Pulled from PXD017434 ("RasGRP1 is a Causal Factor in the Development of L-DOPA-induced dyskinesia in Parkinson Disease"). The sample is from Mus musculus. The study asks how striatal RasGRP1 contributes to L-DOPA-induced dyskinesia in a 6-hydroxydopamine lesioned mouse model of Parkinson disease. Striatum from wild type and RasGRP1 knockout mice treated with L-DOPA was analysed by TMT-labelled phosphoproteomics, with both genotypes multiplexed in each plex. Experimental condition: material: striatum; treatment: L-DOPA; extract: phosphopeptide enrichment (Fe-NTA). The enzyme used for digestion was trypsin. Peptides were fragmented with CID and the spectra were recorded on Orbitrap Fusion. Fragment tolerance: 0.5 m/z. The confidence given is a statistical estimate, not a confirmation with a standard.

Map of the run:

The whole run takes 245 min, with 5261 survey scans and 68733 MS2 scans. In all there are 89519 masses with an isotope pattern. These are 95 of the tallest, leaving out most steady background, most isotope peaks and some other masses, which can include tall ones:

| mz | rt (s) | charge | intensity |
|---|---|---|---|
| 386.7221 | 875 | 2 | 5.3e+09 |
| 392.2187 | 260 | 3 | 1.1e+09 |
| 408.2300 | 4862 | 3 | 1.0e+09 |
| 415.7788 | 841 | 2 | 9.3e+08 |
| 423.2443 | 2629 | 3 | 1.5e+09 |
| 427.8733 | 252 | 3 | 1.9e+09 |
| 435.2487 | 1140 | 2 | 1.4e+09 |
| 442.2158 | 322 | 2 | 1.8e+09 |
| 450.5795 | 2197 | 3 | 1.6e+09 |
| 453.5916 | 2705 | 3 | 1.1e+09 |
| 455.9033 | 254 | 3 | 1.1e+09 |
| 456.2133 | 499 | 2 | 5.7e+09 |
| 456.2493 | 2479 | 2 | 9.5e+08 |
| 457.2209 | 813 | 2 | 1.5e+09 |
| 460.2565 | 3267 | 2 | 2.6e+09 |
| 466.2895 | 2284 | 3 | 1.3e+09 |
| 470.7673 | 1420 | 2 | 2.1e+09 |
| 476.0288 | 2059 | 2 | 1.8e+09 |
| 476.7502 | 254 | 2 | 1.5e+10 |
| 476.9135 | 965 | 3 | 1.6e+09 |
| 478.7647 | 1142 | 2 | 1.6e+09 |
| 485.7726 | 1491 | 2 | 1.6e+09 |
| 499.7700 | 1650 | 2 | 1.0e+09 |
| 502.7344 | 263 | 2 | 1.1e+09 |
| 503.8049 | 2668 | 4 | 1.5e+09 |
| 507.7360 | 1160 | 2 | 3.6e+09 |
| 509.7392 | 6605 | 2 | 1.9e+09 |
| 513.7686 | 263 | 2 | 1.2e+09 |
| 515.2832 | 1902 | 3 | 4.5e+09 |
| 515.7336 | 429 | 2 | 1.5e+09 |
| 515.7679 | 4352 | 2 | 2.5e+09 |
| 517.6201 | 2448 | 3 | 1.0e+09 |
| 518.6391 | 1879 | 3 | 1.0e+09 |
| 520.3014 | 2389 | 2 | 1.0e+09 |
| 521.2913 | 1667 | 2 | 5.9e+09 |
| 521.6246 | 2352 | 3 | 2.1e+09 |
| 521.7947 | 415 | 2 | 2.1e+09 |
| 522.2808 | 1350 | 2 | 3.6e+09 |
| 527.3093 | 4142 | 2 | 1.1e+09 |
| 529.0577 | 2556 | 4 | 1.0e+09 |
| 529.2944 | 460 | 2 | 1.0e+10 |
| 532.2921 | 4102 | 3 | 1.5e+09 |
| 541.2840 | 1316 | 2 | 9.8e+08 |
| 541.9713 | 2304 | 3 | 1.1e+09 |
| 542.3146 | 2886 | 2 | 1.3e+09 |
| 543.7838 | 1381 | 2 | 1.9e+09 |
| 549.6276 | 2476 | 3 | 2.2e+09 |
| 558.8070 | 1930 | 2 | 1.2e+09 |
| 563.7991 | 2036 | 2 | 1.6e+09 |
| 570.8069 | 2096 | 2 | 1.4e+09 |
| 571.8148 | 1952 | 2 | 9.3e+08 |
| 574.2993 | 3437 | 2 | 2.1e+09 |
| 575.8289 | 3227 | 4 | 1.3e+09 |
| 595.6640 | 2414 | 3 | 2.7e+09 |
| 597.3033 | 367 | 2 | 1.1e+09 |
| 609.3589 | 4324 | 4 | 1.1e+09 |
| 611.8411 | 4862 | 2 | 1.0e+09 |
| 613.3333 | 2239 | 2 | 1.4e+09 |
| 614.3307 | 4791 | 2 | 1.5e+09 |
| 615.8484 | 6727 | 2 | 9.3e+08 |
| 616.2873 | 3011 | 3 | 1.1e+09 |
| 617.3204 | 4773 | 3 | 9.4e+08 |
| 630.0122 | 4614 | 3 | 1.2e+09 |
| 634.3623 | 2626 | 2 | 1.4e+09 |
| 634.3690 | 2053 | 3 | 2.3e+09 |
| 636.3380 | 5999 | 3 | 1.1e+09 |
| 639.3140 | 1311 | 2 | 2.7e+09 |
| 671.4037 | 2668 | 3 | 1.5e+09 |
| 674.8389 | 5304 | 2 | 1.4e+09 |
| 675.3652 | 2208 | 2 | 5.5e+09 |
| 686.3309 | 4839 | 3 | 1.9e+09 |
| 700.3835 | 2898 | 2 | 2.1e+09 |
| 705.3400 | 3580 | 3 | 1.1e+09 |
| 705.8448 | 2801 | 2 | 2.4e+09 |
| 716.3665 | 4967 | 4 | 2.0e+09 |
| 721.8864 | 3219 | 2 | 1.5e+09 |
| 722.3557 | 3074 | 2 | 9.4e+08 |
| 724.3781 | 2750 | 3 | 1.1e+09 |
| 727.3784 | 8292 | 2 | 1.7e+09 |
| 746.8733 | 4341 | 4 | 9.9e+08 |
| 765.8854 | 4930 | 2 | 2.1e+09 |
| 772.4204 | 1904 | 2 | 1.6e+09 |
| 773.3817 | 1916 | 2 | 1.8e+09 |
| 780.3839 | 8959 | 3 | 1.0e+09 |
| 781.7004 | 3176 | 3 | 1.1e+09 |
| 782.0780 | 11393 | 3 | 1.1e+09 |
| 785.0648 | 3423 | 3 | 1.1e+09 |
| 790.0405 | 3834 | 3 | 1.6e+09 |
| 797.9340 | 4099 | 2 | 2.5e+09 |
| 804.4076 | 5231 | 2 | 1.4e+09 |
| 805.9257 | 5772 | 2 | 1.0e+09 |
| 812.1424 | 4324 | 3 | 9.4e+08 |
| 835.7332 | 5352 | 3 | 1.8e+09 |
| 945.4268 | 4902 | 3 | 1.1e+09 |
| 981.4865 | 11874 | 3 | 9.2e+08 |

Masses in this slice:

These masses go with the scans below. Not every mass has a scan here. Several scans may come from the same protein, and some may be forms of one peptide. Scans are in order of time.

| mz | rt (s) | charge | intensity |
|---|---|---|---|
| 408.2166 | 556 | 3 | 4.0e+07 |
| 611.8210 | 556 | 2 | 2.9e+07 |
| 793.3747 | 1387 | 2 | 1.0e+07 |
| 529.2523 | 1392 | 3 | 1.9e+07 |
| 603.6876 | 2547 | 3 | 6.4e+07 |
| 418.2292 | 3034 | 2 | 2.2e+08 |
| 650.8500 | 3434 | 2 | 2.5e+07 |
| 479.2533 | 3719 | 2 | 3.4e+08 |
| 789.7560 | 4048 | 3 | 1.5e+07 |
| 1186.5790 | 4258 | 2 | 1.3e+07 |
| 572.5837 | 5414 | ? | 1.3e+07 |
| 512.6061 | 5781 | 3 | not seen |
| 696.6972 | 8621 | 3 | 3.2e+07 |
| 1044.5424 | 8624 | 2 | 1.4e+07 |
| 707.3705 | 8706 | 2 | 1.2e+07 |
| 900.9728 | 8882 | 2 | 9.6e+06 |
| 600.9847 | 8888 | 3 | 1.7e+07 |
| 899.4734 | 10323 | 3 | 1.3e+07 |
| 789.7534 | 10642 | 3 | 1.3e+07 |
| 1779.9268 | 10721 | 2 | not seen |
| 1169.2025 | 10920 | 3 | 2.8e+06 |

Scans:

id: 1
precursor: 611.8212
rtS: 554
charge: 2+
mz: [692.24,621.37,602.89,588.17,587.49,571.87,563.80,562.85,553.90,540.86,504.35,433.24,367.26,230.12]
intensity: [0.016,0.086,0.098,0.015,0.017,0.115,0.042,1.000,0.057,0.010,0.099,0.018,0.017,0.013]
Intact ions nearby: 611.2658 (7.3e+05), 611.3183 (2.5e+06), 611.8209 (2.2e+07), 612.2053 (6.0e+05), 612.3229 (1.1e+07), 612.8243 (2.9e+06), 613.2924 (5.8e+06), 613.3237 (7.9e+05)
Identified fragments: y3 = 504.35, y4-H3PO4 = 587.49, b4-H3PO4 = 621.37, b5-H3PO4 = 692.24, precursor-H3PO4(2+) = 562.85, precursor-H2O(2+) = 602.89
Best candidate: [TMT6plex]-HGNT[Phospho]AGK[TMT6plex] - almost certain
Protein: Copine-4 (Cpne4, Q8BLR2)

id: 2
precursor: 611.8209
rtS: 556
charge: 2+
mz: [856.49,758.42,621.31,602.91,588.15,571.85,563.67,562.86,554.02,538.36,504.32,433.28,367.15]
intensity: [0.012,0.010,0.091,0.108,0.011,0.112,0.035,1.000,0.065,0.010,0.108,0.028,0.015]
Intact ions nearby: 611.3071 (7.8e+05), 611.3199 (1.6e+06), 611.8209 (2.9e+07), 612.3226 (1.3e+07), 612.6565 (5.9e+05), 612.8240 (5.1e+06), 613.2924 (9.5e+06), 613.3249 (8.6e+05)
Identified fragments: y2 = 433.28, y3 = 504.32, b3 = 538.36, y6-H3PO4 = 758.42, b4-H3PO4 = 621.31, precursor-H3PO4(2+) = 562.86, precursor-H2O(2+) = 602.91
Best candidate: [TMT6plex]-HGNT[Phospho]AGK[TMT6plex] - highly likely / [TMT6plex]-HS[Phospho]QGAGK[TMT6plex] - less likely
More than one sequence is compatible with the scan.
Protein: Copine-4 (Cpne4, Q8BLR2)

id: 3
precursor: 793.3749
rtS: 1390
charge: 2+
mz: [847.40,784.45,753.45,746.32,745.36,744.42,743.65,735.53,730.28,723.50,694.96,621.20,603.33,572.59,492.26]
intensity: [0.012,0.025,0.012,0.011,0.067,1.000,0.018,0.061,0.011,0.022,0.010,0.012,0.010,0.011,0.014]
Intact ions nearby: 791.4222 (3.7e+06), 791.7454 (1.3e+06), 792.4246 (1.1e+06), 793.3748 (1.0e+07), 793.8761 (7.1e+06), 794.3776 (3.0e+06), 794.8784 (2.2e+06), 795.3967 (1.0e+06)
Identified fragments: precursor-H3PO4(2+) = 744.42, precursor-H2O(2+) = 784.45
Best candidate: [TMT6plex]-SVRS[Phospho]PEESTER - highly likely / [TMT6plex]-S[Phospho]VRSPEESTER - less likely
Too few site-determining ions to place the modification firmly.
Protein: Nuclear receptor coactivator 7 (Ncoa7, Q6DFV7)

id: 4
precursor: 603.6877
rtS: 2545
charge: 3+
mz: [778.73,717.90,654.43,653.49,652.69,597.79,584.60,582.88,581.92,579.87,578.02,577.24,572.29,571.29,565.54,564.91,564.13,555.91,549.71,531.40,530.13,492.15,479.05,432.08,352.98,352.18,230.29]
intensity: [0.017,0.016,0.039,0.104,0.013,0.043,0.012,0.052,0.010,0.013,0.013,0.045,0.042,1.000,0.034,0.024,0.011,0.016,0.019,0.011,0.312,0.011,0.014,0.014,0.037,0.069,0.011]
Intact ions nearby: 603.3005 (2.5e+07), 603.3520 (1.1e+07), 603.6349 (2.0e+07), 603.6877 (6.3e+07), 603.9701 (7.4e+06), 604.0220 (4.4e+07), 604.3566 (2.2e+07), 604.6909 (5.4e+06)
Identified fragments: -
Best candidate: none found

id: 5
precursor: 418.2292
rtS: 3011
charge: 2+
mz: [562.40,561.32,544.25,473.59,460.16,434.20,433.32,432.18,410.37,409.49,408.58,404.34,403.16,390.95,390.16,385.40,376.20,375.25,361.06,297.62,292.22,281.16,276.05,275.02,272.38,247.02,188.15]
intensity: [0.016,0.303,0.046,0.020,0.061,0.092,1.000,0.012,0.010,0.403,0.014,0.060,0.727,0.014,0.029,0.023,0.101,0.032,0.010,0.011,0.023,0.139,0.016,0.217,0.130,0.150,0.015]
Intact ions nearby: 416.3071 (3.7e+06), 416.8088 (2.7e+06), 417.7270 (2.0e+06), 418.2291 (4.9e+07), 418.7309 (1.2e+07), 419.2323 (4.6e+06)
Identified fragments: -
Best candidate: no confident match

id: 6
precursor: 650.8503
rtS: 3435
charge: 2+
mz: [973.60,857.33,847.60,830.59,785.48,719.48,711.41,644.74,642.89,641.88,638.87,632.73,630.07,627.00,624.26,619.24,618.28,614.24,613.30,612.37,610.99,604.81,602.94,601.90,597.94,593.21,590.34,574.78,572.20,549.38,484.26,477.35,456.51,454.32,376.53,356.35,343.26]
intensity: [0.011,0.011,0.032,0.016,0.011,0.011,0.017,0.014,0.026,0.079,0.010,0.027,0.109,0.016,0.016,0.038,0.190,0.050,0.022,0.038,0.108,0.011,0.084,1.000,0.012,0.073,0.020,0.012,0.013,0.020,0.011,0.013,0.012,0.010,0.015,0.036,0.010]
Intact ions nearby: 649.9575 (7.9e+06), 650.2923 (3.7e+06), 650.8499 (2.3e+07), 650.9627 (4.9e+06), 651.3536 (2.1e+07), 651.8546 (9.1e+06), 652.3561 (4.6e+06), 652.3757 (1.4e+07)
Identified fragments: y3 = 590.34, y5 = 847.60, b2-H3PO4 = 356.35, b3-H3PO4 = 484.26, precursor-H3PO4(2+) = 601.90, precursor-H2O(2+) = 641.88
Best candidate: [TMT6plex]-GS[Phospho]QELTK[TMT6plex] - almost certain
Protein: Junctional cadherin 5-associated protein (Jcad, Q5DTX6)

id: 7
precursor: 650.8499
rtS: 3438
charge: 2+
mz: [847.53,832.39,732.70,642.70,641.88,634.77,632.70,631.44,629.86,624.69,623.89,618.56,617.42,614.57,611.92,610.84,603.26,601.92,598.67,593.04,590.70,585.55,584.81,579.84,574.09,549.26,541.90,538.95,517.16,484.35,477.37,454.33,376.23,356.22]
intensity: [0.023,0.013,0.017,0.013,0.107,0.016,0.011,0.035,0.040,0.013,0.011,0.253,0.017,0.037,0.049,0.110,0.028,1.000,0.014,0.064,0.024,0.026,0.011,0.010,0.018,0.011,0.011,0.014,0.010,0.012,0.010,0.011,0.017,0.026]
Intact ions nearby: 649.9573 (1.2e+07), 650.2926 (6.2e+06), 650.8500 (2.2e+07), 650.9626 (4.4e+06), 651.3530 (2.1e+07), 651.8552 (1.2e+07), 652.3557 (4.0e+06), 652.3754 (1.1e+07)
Identified fragments: y5 = 847.53, b2-H3PO4 = 356.22, b3-H3PO4 = 484.35, precursor-H3PO4(2+) = 601.92, precursor-H2O(2+) = 641.88
Best candidate: [TMT6plex]-GS[Phospho]QELTK[TMT6plex] - highly likely
Protein: Junctional cadherin 5-associated protein (Jcad, Q5DTX6)

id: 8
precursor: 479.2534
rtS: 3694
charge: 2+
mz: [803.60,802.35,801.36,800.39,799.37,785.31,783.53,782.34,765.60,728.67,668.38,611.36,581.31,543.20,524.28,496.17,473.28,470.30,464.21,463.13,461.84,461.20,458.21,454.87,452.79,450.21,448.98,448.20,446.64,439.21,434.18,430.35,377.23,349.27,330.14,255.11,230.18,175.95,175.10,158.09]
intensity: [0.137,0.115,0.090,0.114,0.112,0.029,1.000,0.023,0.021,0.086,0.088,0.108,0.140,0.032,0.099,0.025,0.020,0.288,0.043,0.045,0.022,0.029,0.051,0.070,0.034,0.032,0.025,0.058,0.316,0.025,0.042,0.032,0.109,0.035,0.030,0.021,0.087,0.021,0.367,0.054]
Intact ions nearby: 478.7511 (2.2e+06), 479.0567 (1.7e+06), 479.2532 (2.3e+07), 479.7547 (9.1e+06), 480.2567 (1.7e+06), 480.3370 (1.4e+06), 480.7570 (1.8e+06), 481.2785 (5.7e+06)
Identified fragments: -
Best candidate: unidentified

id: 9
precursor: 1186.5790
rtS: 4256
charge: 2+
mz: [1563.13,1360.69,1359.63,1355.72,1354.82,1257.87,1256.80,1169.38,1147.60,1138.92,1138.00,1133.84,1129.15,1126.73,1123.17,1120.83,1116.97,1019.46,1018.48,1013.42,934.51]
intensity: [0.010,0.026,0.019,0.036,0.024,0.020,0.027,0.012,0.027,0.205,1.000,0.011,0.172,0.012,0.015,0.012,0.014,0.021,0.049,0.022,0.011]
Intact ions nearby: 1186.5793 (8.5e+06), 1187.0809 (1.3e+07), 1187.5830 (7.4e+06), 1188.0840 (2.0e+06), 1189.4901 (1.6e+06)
Identified fragments: y8 = 1018.48, b5 = 1013.42, b8 = 1354.82, b8-H3PO4 = 1256.80, precursor-H3PO4(2+) = 1138.00, y8 13C = 1019.46, b8-H3PO4 13C = 1257.87
Best candidate: [TMT6plex]-GSS[Phospho]K[TMT6plex]DLLDNQSQEEQR - about even / [TMT6plex]-GS[Phospho]SK[TMT6plex]DLLDNQSQEEQR - about even
Too few site-determining ions to place the modification firmly.
Protein: Eukaryotic translation initiation factor 4 gamma 3 (Eif4g3, Q80XI3)

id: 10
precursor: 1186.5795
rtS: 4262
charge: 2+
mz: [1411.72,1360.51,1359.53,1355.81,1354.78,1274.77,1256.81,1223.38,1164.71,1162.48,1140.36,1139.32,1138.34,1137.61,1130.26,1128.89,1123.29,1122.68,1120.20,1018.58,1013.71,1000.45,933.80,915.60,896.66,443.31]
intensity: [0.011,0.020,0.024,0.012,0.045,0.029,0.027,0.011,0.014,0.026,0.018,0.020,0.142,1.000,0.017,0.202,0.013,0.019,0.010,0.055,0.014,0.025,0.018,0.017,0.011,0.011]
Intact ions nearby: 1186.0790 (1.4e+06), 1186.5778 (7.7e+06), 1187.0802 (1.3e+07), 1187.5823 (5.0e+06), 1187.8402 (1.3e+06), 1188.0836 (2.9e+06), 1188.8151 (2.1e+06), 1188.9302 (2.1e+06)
Identified fragments: y8 = 1018.58, y11 = 1359.53, b8 = 1354.78, y8-H2O = 1000.45, b3-H3PO4 = 443.31, b5-H3PO4 = 915.60, b8-H3PO4 = 1256.81, precursor-H3PO4(2+) = 1137.61, b8 13C = 1355.81, y11 13C = 1360.51
Best candidate: [TMT6plex]-GS[Phospho]SK[TMT6plex]DLLDNQSQEEQR - about even / [TMT6plex]-GSS[Phospho]K[TMT6plex]DLLDNQSQEEQR - less likely
Too few site-determining ions to place the modification firmly.
Protein: Eukaryotic translation initiation factor 4 gamma 3 (Eif4g3, Q80XI3), if the peptide is right

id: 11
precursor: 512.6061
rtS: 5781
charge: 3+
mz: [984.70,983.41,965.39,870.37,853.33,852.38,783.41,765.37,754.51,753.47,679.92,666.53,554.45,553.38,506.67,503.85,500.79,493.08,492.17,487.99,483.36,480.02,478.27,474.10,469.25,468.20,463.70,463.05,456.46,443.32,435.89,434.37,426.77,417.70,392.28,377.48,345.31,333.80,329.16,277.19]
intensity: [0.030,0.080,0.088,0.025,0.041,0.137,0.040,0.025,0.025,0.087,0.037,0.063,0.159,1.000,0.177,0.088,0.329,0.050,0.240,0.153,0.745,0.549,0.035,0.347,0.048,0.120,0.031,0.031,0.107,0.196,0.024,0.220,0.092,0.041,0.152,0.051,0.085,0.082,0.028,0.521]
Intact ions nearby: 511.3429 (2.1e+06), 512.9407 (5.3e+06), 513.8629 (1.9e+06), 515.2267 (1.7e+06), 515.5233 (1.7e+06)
Identified fragments: y4 = 456.46, y5 = 553.38, y5(2+) = 277.19, y6 = 666.53, y6(2+) = 333.80, y7 = 753.47, y7(2+) = 377.48, b5 = 783.41, b5(2+) = 392.28, b6 = 870.37, b6(2+) = 435.89, b7 = 983.41, b5-H2O = 765.37, b6-H2O = 852.38, b6-H2O(2+) = 426.77, b7-H2O = 965.39, b7-H3PO4(2+) = 443.32, b7-H2O(2+) = 483.36, b7(2+) or b8-H3PO4(2+) = 492.17, precursor-H3PO4(3+) = 480.02, precursor-H2O(3+) = 506.67, y5 13C = 554.45, y7 13C = 754.51, b6-H2O 13C = 853.33
Best candidate: [TMT6plex]-TSS[Phospho]PTSLPPLAR - more likely than not / [TMT6plex]-TS[Phospho]SPTSLPPLAR - less likely
Too few site-determining ions to place the modification firmly.
Protein: Eukaryotic translation initiation factor 4 gamma 3 (Eif4g3, Q80XI3)

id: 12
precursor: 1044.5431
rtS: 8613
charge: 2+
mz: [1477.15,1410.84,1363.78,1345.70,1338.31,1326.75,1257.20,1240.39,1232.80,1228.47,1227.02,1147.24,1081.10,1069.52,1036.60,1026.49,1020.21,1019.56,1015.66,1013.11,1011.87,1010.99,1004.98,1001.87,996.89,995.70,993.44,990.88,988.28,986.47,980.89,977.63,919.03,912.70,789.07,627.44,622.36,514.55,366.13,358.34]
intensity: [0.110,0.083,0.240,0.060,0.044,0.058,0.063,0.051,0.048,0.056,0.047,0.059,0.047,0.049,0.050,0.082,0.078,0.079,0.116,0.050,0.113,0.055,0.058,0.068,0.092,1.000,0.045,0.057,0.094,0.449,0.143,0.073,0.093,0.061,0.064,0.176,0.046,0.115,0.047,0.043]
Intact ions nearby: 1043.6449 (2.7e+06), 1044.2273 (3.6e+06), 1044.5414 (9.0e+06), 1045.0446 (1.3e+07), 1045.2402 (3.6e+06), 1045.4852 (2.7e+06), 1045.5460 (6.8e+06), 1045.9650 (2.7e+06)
Identified fragments: y12 = 1363.78, y13 = 1477.15, b1 = 358.34, b7 = 980.89, b3-H3PO4 = 514.55, b4-H3PO4 = 627.44, b8-H2O = 1019.56, precursor-H3PO4(2+) = 995.70
Best candidate: [TMT6plex]-QSS[Phospho]LPGTGGVASDFVK[TMT6plex] - about even / [TMT6plex]-QS[Phospho]SLPGTGGVASDFVK[TMT6plex] - less likely
Too few site-determining ions to place the modification firmly.
Protein: Serine/threonine-protein kinase WNK2 (Wnk2, Q3UH66)

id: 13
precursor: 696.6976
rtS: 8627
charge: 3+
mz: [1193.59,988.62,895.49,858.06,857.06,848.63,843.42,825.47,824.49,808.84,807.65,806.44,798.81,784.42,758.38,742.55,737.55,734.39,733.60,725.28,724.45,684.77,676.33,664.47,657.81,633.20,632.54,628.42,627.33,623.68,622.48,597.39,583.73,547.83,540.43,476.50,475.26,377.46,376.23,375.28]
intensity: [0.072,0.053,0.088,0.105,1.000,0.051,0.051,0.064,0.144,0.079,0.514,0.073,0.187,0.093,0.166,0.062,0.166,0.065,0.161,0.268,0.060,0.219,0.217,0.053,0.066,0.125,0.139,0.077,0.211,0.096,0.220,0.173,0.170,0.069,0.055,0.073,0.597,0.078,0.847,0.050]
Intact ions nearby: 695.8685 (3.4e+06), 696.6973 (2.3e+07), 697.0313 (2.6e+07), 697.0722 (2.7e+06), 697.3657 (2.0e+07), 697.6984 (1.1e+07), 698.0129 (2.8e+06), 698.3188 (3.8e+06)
Identified fragments: y1 = 376.23, y2 = 475.26, y3 = 622.48, y4 = 737.55, y5 = 824.49, y6 = 895.49, b4 = 725.28, b9(2+) = 547.83, b10 = 1193.59, b10(2+) = 597.39, b12(2+) = 676.33, b14(2+) = 807.65, b15(2+) = 857.06, y5-H2O = 806.44, b5-H3PO4 = 724.45, b11-H3PO4(2+) = 583.73, b13-H3PO4(2+) = 684.77, b14-H3PO4(2+) = 758.38, b4-H3PO4 or b12-H3PO4(2+) = 627.33, b14-H2O(2+) or b14-NH3(2+) = 798.81, y5 13C = 825.47
Best candidate: [TMT6plex]-QS[Phospho]SLPGTGGVASDFVK[TMT6plex] - about even / [TMT6plex]-QSS[Phospho]LPGTGGVASDFVK[TMT6plex] - less likely / [TMT6plex]-QSSLPGT[Phospho]GGVASDFVK[TMT6plex] - less likely
Too few site-determining ions to place the modification firmly.
Protein: Serine/threonine-protein kinase WNK2 (Wnk2, Q3UH66)

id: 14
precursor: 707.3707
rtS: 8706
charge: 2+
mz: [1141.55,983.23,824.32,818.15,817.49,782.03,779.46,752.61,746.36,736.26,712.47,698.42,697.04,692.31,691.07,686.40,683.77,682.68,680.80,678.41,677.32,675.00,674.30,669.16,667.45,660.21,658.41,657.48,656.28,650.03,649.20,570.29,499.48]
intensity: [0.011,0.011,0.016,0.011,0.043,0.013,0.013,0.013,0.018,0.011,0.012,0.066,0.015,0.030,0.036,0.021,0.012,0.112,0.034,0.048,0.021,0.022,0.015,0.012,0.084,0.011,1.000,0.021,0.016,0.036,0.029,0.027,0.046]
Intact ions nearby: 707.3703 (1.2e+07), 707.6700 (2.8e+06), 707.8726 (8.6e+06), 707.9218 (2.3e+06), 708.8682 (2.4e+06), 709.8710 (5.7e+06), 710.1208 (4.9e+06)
Identified fragments: y5 = 649.20, y7 = 817.49, b3-H3PO4 = 499.48, b4-H3PO4 = 570.29, b5-H3PO4 = 667.45, b9-H3PO4 = 1141.55, precursor-H3PO4(2+) = 658.41, precursor-H2O(2+) = 698.42
Best candidate: [TMT6plex]-SIS[Phospho]APVIFDR - about even / [TMT6plex]-S[Phospho]ISAPVIFDR - less likely
Too few site-determining ions to place the modification firmly.
Protein: Sorting nexin-2 (Snx2, Q9CWK8)

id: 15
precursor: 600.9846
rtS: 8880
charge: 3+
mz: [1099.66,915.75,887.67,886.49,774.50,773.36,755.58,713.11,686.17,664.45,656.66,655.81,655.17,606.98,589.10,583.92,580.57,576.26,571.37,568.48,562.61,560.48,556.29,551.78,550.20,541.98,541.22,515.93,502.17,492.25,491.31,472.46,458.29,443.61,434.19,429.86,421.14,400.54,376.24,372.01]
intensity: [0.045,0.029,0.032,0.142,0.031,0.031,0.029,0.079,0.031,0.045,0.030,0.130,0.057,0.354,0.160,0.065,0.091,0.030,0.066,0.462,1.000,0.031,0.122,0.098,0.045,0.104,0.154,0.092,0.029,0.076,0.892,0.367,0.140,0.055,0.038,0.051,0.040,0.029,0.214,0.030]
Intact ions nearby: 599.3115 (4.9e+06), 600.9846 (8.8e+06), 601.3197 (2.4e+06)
Identified fragments: y1 = 376.24, y2 = 491.31, y5(2+) = 429.86, b2 = 458.29, b3 = 571.37, b5 = 773.36, b6 = 886.49, b7(2+) = 472.46, b8(2+) = 515.93, b10(2+) = 655.81, b9-H3PO4 = 1099.66, b11-H3PO4(2+) = 664.45, b10-H3PO4(2+) or y9-H2O(2+) = 606.98, precursor-H3PO4(3+) = 568.48, y2 13C = 492.25, b6 13C = 887.67
Best candidate: [TMT6plex]-EVLDSLGSS[Phospho]LDK[TMT6plex] - highly likely / [TMT6plex]-EVLDSLGS[Phospho]SLDK[TMT6plex] - less likely
Too few site-determining ions to place the modification firmly.
Protein: Nuclear receptor coactivator 7 (Ncoa7, Q6DFV7)

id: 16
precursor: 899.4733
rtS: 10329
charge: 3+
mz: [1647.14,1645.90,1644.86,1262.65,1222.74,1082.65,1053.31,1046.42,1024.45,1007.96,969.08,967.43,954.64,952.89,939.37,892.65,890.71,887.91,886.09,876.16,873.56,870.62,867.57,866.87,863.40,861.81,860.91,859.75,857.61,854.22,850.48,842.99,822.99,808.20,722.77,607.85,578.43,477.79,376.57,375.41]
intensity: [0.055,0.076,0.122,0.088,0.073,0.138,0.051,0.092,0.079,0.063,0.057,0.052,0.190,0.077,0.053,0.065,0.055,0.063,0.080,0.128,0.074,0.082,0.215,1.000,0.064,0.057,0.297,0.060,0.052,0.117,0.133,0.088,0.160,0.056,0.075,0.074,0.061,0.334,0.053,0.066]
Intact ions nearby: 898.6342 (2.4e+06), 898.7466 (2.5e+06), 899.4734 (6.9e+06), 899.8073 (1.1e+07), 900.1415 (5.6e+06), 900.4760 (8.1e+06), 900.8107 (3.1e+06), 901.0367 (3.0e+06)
Identified fragments: y3 = 375.41, y8 = 892.65, y15 = 1644.86, y15(2+) = 822.99, b5-H3PO4 = 954.64, b5-H3PO4(2+) = 477.79, b12-H3PO4(2+) = 854.22, b14-H3PO4(2+) = 939.37, precursor-H3PO4(3+) = 866.87, y15 13C = 1645.90
Best candidate: [TMT6plex]-QGLK[TMT6plex]S[Phospho]PPESLNDLGAFESLR - highly likely
Protein: Syndetin (Vps50, Q8CI71)

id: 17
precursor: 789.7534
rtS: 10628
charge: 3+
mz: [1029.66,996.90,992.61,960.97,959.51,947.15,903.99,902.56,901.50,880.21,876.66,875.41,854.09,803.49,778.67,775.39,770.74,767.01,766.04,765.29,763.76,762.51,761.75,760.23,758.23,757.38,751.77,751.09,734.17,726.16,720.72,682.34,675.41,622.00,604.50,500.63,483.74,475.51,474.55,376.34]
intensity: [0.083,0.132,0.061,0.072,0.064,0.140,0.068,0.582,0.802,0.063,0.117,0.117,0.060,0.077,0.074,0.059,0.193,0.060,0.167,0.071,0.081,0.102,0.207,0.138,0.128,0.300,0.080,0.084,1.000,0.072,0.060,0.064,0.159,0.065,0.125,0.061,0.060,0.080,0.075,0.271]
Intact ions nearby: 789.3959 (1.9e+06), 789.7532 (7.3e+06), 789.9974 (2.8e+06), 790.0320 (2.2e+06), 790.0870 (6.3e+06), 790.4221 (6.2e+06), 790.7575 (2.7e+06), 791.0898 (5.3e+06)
Identified fragments: y1 = 376.34, y2 = 475.51, y3 = 604.50, y4 = 675.41, y11(2+) = 734.17, b7 = 901.50, b11(2+) = 682.34, b13(2+) = 803.49, b16(2+) = 947.15, b17(2+) = 996.90, y6 or y14(2+) = 875.41, precursor-H3PO4(3+) = 757.38, b7 13C = 902.56
Best candidate: [TMT6plex]-AETSLGIPS[Phospho]PTEISAEVK[TMT6plex] - more likely than not / [TMT6plex]-AETSLGIPSPT[Phospho]EISAEVK[TMT6plex] - less likely
Too few site-determining ions to place the modification firmly.
Protein: Protein FAM114A2 (Fam114a2, Q8VE88)

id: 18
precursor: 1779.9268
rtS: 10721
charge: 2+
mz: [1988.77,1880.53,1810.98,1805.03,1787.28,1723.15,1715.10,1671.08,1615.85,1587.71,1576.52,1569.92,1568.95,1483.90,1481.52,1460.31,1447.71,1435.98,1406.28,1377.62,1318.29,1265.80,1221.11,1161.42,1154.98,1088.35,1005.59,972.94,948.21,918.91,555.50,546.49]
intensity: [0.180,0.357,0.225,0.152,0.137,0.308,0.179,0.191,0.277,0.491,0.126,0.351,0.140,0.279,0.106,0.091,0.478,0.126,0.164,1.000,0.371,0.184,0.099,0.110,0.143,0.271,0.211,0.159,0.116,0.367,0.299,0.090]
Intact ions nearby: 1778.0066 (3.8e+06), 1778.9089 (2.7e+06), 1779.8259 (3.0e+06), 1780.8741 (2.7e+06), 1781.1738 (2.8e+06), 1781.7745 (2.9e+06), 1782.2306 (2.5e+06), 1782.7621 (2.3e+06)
Identified fragments: -
Best candidate: not identified

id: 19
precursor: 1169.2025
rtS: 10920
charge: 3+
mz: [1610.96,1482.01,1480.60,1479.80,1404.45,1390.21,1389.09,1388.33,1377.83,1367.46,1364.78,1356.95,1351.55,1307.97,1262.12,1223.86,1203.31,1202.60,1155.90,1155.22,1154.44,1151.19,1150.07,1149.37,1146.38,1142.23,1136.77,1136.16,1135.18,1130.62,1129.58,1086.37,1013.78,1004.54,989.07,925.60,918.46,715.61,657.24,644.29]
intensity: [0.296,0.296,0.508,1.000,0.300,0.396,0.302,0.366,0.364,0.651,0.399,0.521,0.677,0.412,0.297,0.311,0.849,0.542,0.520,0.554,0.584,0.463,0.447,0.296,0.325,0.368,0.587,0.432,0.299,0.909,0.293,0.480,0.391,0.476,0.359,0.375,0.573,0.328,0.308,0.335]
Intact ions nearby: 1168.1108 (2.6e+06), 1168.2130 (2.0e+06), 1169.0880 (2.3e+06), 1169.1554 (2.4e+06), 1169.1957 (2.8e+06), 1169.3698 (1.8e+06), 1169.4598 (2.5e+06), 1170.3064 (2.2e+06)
Identified fragments: y6 = 644.29, y7 = 715.61, y23(2+) = 1150.07, y25(2+) = 1262.12, b8 = 1149.37, b19(2+) = 1129.58, b24(2+) = 1367.46, y29-H3PO4(2+) = 1482.01, precursor-H3PO4(3+) = 1136.16
Best candidate: [TMT6plex]-SGAWFFGS[Phospho]GPQQPSQDGTLSDTATGAGSEVPR via the M+1 peak - more likely than not
Protein: Regulating synaptic membrane exocytosis protein 1 (Rims1, Q99NE5), if the peptide is right

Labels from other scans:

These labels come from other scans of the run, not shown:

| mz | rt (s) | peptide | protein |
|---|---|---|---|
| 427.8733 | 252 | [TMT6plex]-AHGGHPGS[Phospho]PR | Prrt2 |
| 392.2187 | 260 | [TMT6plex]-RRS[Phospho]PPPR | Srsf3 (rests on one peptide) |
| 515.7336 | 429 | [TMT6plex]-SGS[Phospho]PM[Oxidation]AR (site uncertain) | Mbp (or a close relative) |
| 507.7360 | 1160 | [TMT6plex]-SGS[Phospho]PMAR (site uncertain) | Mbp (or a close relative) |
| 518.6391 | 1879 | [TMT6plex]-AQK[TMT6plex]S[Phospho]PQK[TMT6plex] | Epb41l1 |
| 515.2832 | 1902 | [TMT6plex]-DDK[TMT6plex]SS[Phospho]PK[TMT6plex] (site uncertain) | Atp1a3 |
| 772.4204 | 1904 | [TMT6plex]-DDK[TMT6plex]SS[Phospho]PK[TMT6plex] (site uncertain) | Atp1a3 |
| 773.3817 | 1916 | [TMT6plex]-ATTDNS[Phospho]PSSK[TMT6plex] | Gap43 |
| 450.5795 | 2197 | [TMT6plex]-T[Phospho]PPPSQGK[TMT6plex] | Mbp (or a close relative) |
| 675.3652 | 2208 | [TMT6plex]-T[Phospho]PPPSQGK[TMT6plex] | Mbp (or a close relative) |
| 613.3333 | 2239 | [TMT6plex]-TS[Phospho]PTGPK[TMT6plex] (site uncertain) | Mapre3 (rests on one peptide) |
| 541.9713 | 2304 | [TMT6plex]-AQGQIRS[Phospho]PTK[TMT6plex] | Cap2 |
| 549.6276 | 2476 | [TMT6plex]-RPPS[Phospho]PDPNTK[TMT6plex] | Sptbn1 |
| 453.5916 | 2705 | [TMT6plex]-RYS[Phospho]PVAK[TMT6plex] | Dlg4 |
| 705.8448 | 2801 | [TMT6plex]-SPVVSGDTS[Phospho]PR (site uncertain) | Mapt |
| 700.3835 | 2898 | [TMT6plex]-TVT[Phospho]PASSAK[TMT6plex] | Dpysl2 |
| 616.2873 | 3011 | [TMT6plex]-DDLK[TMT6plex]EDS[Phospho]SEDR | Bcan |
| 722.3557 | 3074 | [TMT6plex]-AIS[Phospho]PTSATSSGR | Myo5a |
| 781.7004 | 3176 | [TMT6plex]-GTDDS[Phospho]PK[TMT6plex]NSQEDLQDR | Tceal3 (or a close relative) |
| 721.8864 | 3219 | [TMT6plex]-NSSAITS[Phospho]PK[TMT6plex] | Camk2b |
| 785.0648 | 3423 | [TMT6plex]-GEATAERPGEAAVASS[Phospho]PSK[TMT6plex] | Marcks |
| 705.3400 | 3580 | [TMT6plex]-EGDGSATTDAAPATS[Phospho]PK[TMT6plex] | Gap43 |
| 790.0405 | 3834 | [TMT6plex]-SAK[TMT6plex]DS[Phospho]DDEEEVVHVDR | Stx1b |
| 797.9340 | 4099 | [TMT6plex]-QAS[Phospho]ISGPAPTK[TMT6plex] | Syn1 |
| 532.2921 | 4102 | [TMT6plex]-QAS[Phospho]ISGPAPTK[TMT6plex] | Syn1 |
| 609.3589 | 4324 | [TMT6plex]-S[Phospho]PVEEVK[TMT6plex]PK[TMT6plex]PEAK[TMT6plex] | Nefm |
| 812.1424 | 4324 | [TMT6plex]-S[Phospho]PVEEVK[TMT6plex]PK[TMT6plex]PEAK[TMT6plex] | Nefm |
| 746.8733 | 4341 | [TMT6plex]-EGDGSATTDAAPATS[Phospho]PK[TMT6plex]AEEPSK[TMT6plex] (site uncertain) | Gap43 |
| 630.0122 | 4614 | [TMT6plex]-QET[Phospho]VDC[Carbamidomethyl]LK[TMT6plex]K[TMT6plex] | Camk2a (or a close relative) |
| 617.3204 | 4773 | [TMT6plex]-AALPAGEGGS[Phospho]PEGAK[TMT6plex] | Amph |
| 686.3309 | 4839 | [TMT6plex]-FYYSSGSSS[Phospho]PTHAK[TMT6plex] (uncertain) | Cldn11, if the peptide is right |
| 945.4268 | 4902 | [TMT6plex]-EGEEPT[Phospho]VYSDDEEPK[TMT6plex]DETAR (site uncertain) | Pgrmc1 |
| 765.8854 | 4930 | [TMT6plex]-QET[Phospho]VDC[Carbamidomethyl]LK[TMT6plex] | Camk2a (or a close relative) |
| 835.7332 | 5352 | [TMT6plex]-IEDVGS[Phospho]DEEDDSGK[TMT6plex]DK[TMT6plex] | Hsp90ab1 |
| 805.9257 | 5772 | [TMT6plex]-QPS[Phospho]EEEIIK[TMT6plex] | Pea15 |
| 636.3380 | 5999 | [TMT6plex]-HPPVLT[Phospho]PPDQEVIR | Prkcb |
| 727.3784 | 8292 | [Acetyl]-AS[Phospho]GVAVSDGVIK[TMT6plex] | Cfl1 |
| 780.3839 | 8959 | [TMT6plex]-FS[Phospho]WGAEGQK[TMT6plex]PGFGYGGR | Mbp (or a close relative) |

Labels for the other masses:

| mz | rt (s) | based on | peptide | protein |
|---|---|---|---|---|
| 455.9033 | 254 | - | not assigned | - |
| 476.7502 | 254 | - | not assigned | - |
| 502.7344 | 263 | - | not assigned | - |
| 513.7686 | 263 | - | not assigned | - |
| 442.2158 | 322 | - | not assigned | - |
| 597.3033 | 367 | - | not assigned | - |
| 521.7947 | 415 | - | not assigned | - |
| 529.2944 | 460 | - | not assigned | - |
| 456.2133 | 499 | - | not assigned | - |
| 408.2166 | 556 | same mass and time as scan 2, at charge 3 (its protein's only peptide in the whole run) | [TMT6plex]-HGNT[Phospho]AGK[TMT6plex] | Cpne4 (rests on one peptide) |
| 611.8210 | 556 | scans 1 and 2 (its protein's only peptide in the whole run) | [TMT6plex]-HGNT[Phospho]AGK[TMT6plex] | Cpne4 (rests on one peptide) |
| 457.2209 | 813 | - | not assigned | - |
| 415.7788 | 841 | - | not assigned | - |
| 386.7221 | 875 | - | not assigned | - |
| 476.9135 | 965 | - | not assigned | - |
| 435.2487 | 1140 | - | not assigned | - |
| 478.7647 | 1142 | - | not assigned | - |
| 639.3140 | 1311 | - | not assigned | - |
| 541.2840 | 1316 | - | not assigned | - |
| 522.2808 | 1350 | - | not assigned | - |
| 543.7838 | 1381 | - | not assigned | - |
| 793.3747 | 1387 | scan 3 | [TMT6plex]-SVRS[Phospho]PEESTER (site uncertain) | Ncoa7 |
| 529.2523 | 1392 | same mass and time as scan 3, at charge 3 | [TMT6plex]-SVRS[Phospho]PEESTER (site uncertain) | Ncoa7 |
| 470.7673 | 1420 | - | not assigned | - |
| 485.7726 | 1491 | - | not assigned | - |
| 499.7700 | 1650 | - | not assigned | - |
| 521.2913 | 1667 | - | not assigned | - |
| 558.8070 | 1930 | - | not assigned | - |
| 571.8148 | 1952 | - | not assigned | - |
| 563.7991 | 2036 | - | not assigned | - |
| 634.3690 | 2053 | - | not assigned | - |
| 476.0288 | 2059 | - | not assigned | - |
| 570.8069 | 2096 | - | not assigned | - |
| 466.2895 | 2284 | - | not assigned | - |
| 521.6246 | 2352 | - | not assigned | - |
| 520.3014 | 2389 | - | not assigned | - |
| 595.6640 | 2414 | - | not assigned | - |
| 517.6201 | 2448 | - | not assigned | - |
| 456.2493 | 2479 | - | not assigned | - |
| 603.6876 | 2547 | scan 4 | not assigned | - |
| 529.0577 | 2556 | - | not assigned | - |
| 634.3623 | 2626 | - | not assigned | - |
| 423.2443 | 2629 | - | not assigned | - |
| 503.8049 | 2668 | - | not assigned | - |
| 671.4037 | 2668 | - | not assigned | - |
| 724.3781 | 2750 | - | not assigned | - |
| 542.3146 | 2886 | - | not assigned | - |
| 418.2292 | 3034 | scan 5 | not assigned | - |
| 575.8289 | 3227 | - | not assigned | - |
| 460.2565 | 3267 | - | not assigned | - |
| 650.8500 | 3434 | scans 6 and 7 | [TMT6plex]-GS[Phospho]QELTK[TMT6plex] | Jcad |
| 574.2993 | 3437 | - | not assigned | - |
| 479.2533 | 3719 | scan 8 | not assigned | - |
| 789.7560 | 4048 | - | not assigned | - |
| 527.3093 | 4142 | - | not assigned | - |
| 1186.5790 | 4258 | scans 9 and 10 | [TMT6plex]-GSS[Phospho]K[TMT6plex]DLLDNQSQEEQR (site uncertain) | Eif4g3 |
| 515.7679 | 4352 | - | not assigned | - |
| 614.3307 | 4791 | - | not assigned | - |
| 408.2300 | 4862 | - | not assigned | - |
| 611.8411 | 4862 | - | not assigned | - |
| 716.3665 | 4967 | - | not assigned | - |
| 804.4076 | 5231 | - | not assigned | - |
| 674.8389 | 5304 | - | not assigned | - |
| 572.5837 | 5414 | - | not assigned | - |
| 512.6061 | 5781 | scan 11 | [TMT6plex]-TSS[Phospho]PTSLPPLAR (site uncertain) | Eif4g3 |
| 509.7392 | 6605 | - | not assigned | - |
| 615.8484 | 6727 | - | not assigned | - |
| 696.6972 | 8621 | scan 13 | [TMT6plex]-QS[Phospho]SLPGTGGVASDFVK[TMT6plex] (site uncertain) | Wnk2 |
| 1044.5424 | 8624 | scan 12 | [TMT6plex]-QSS[Phospho]LPGTGGVASDFVK[TMT6plex] (site uncertain) | Wnk2 |
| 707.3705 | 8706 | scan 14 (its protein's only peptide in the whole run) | [TMT6plex]-SIS[Phospho]APVIFDR (site uncertain) | Snx2 (rests on one peptide) |
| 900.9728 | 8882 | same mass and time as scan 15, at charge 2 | [TMT6plex]-EVLDSLGSS[Phospho]LDK[TMT6plex] (site uncertain) | Ncoa7 |
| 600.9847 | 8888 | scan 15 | [TMT6plex]-EVLDSLGSS[Phospho]LDK[TMT6plex] (site uncertain) | Ncoa7 |
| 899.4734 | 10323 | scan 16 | [TMT6plex]-QGLK[TMT6plex]S[Phospho]PPESLNDLGAFESLR | Vps50 |
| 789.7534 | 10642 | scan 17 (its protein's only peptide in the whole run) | [TMT6plex]-AETSLGIPS[Phospho]PTEISAEVK[TMT6plex] (site uncertain) | Fam114a2 (rests on one peptide) |
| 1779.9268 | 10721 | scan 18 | not assigned | - |
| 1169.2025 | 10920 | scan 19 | [TMT6plex]-SGAWFFGS[Phospho]GPQQPSQDGTLSDTATGAGSEVPR via the M+1 peak (uncertain) | Rims1, if the peptide is right |
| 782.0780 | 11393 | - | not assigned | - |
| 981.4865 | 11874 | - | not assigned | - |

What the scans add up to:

- Scans 3 and 15: 2 peptides of Nuclear receptor coactivator 7 (Ncoa7, Q6DFV7). These scans cover residues 350-360 and 604-615 of its 943 residues.
- Scans 9 and 11: 2 peptides of Eukaryotic translation initiation factor 4 gamma 3 (Eif4g3, Q80XI3). These scans cover residues 265-276 and 1149-1164 of its 1579 residues. Scan 10 may belong here too.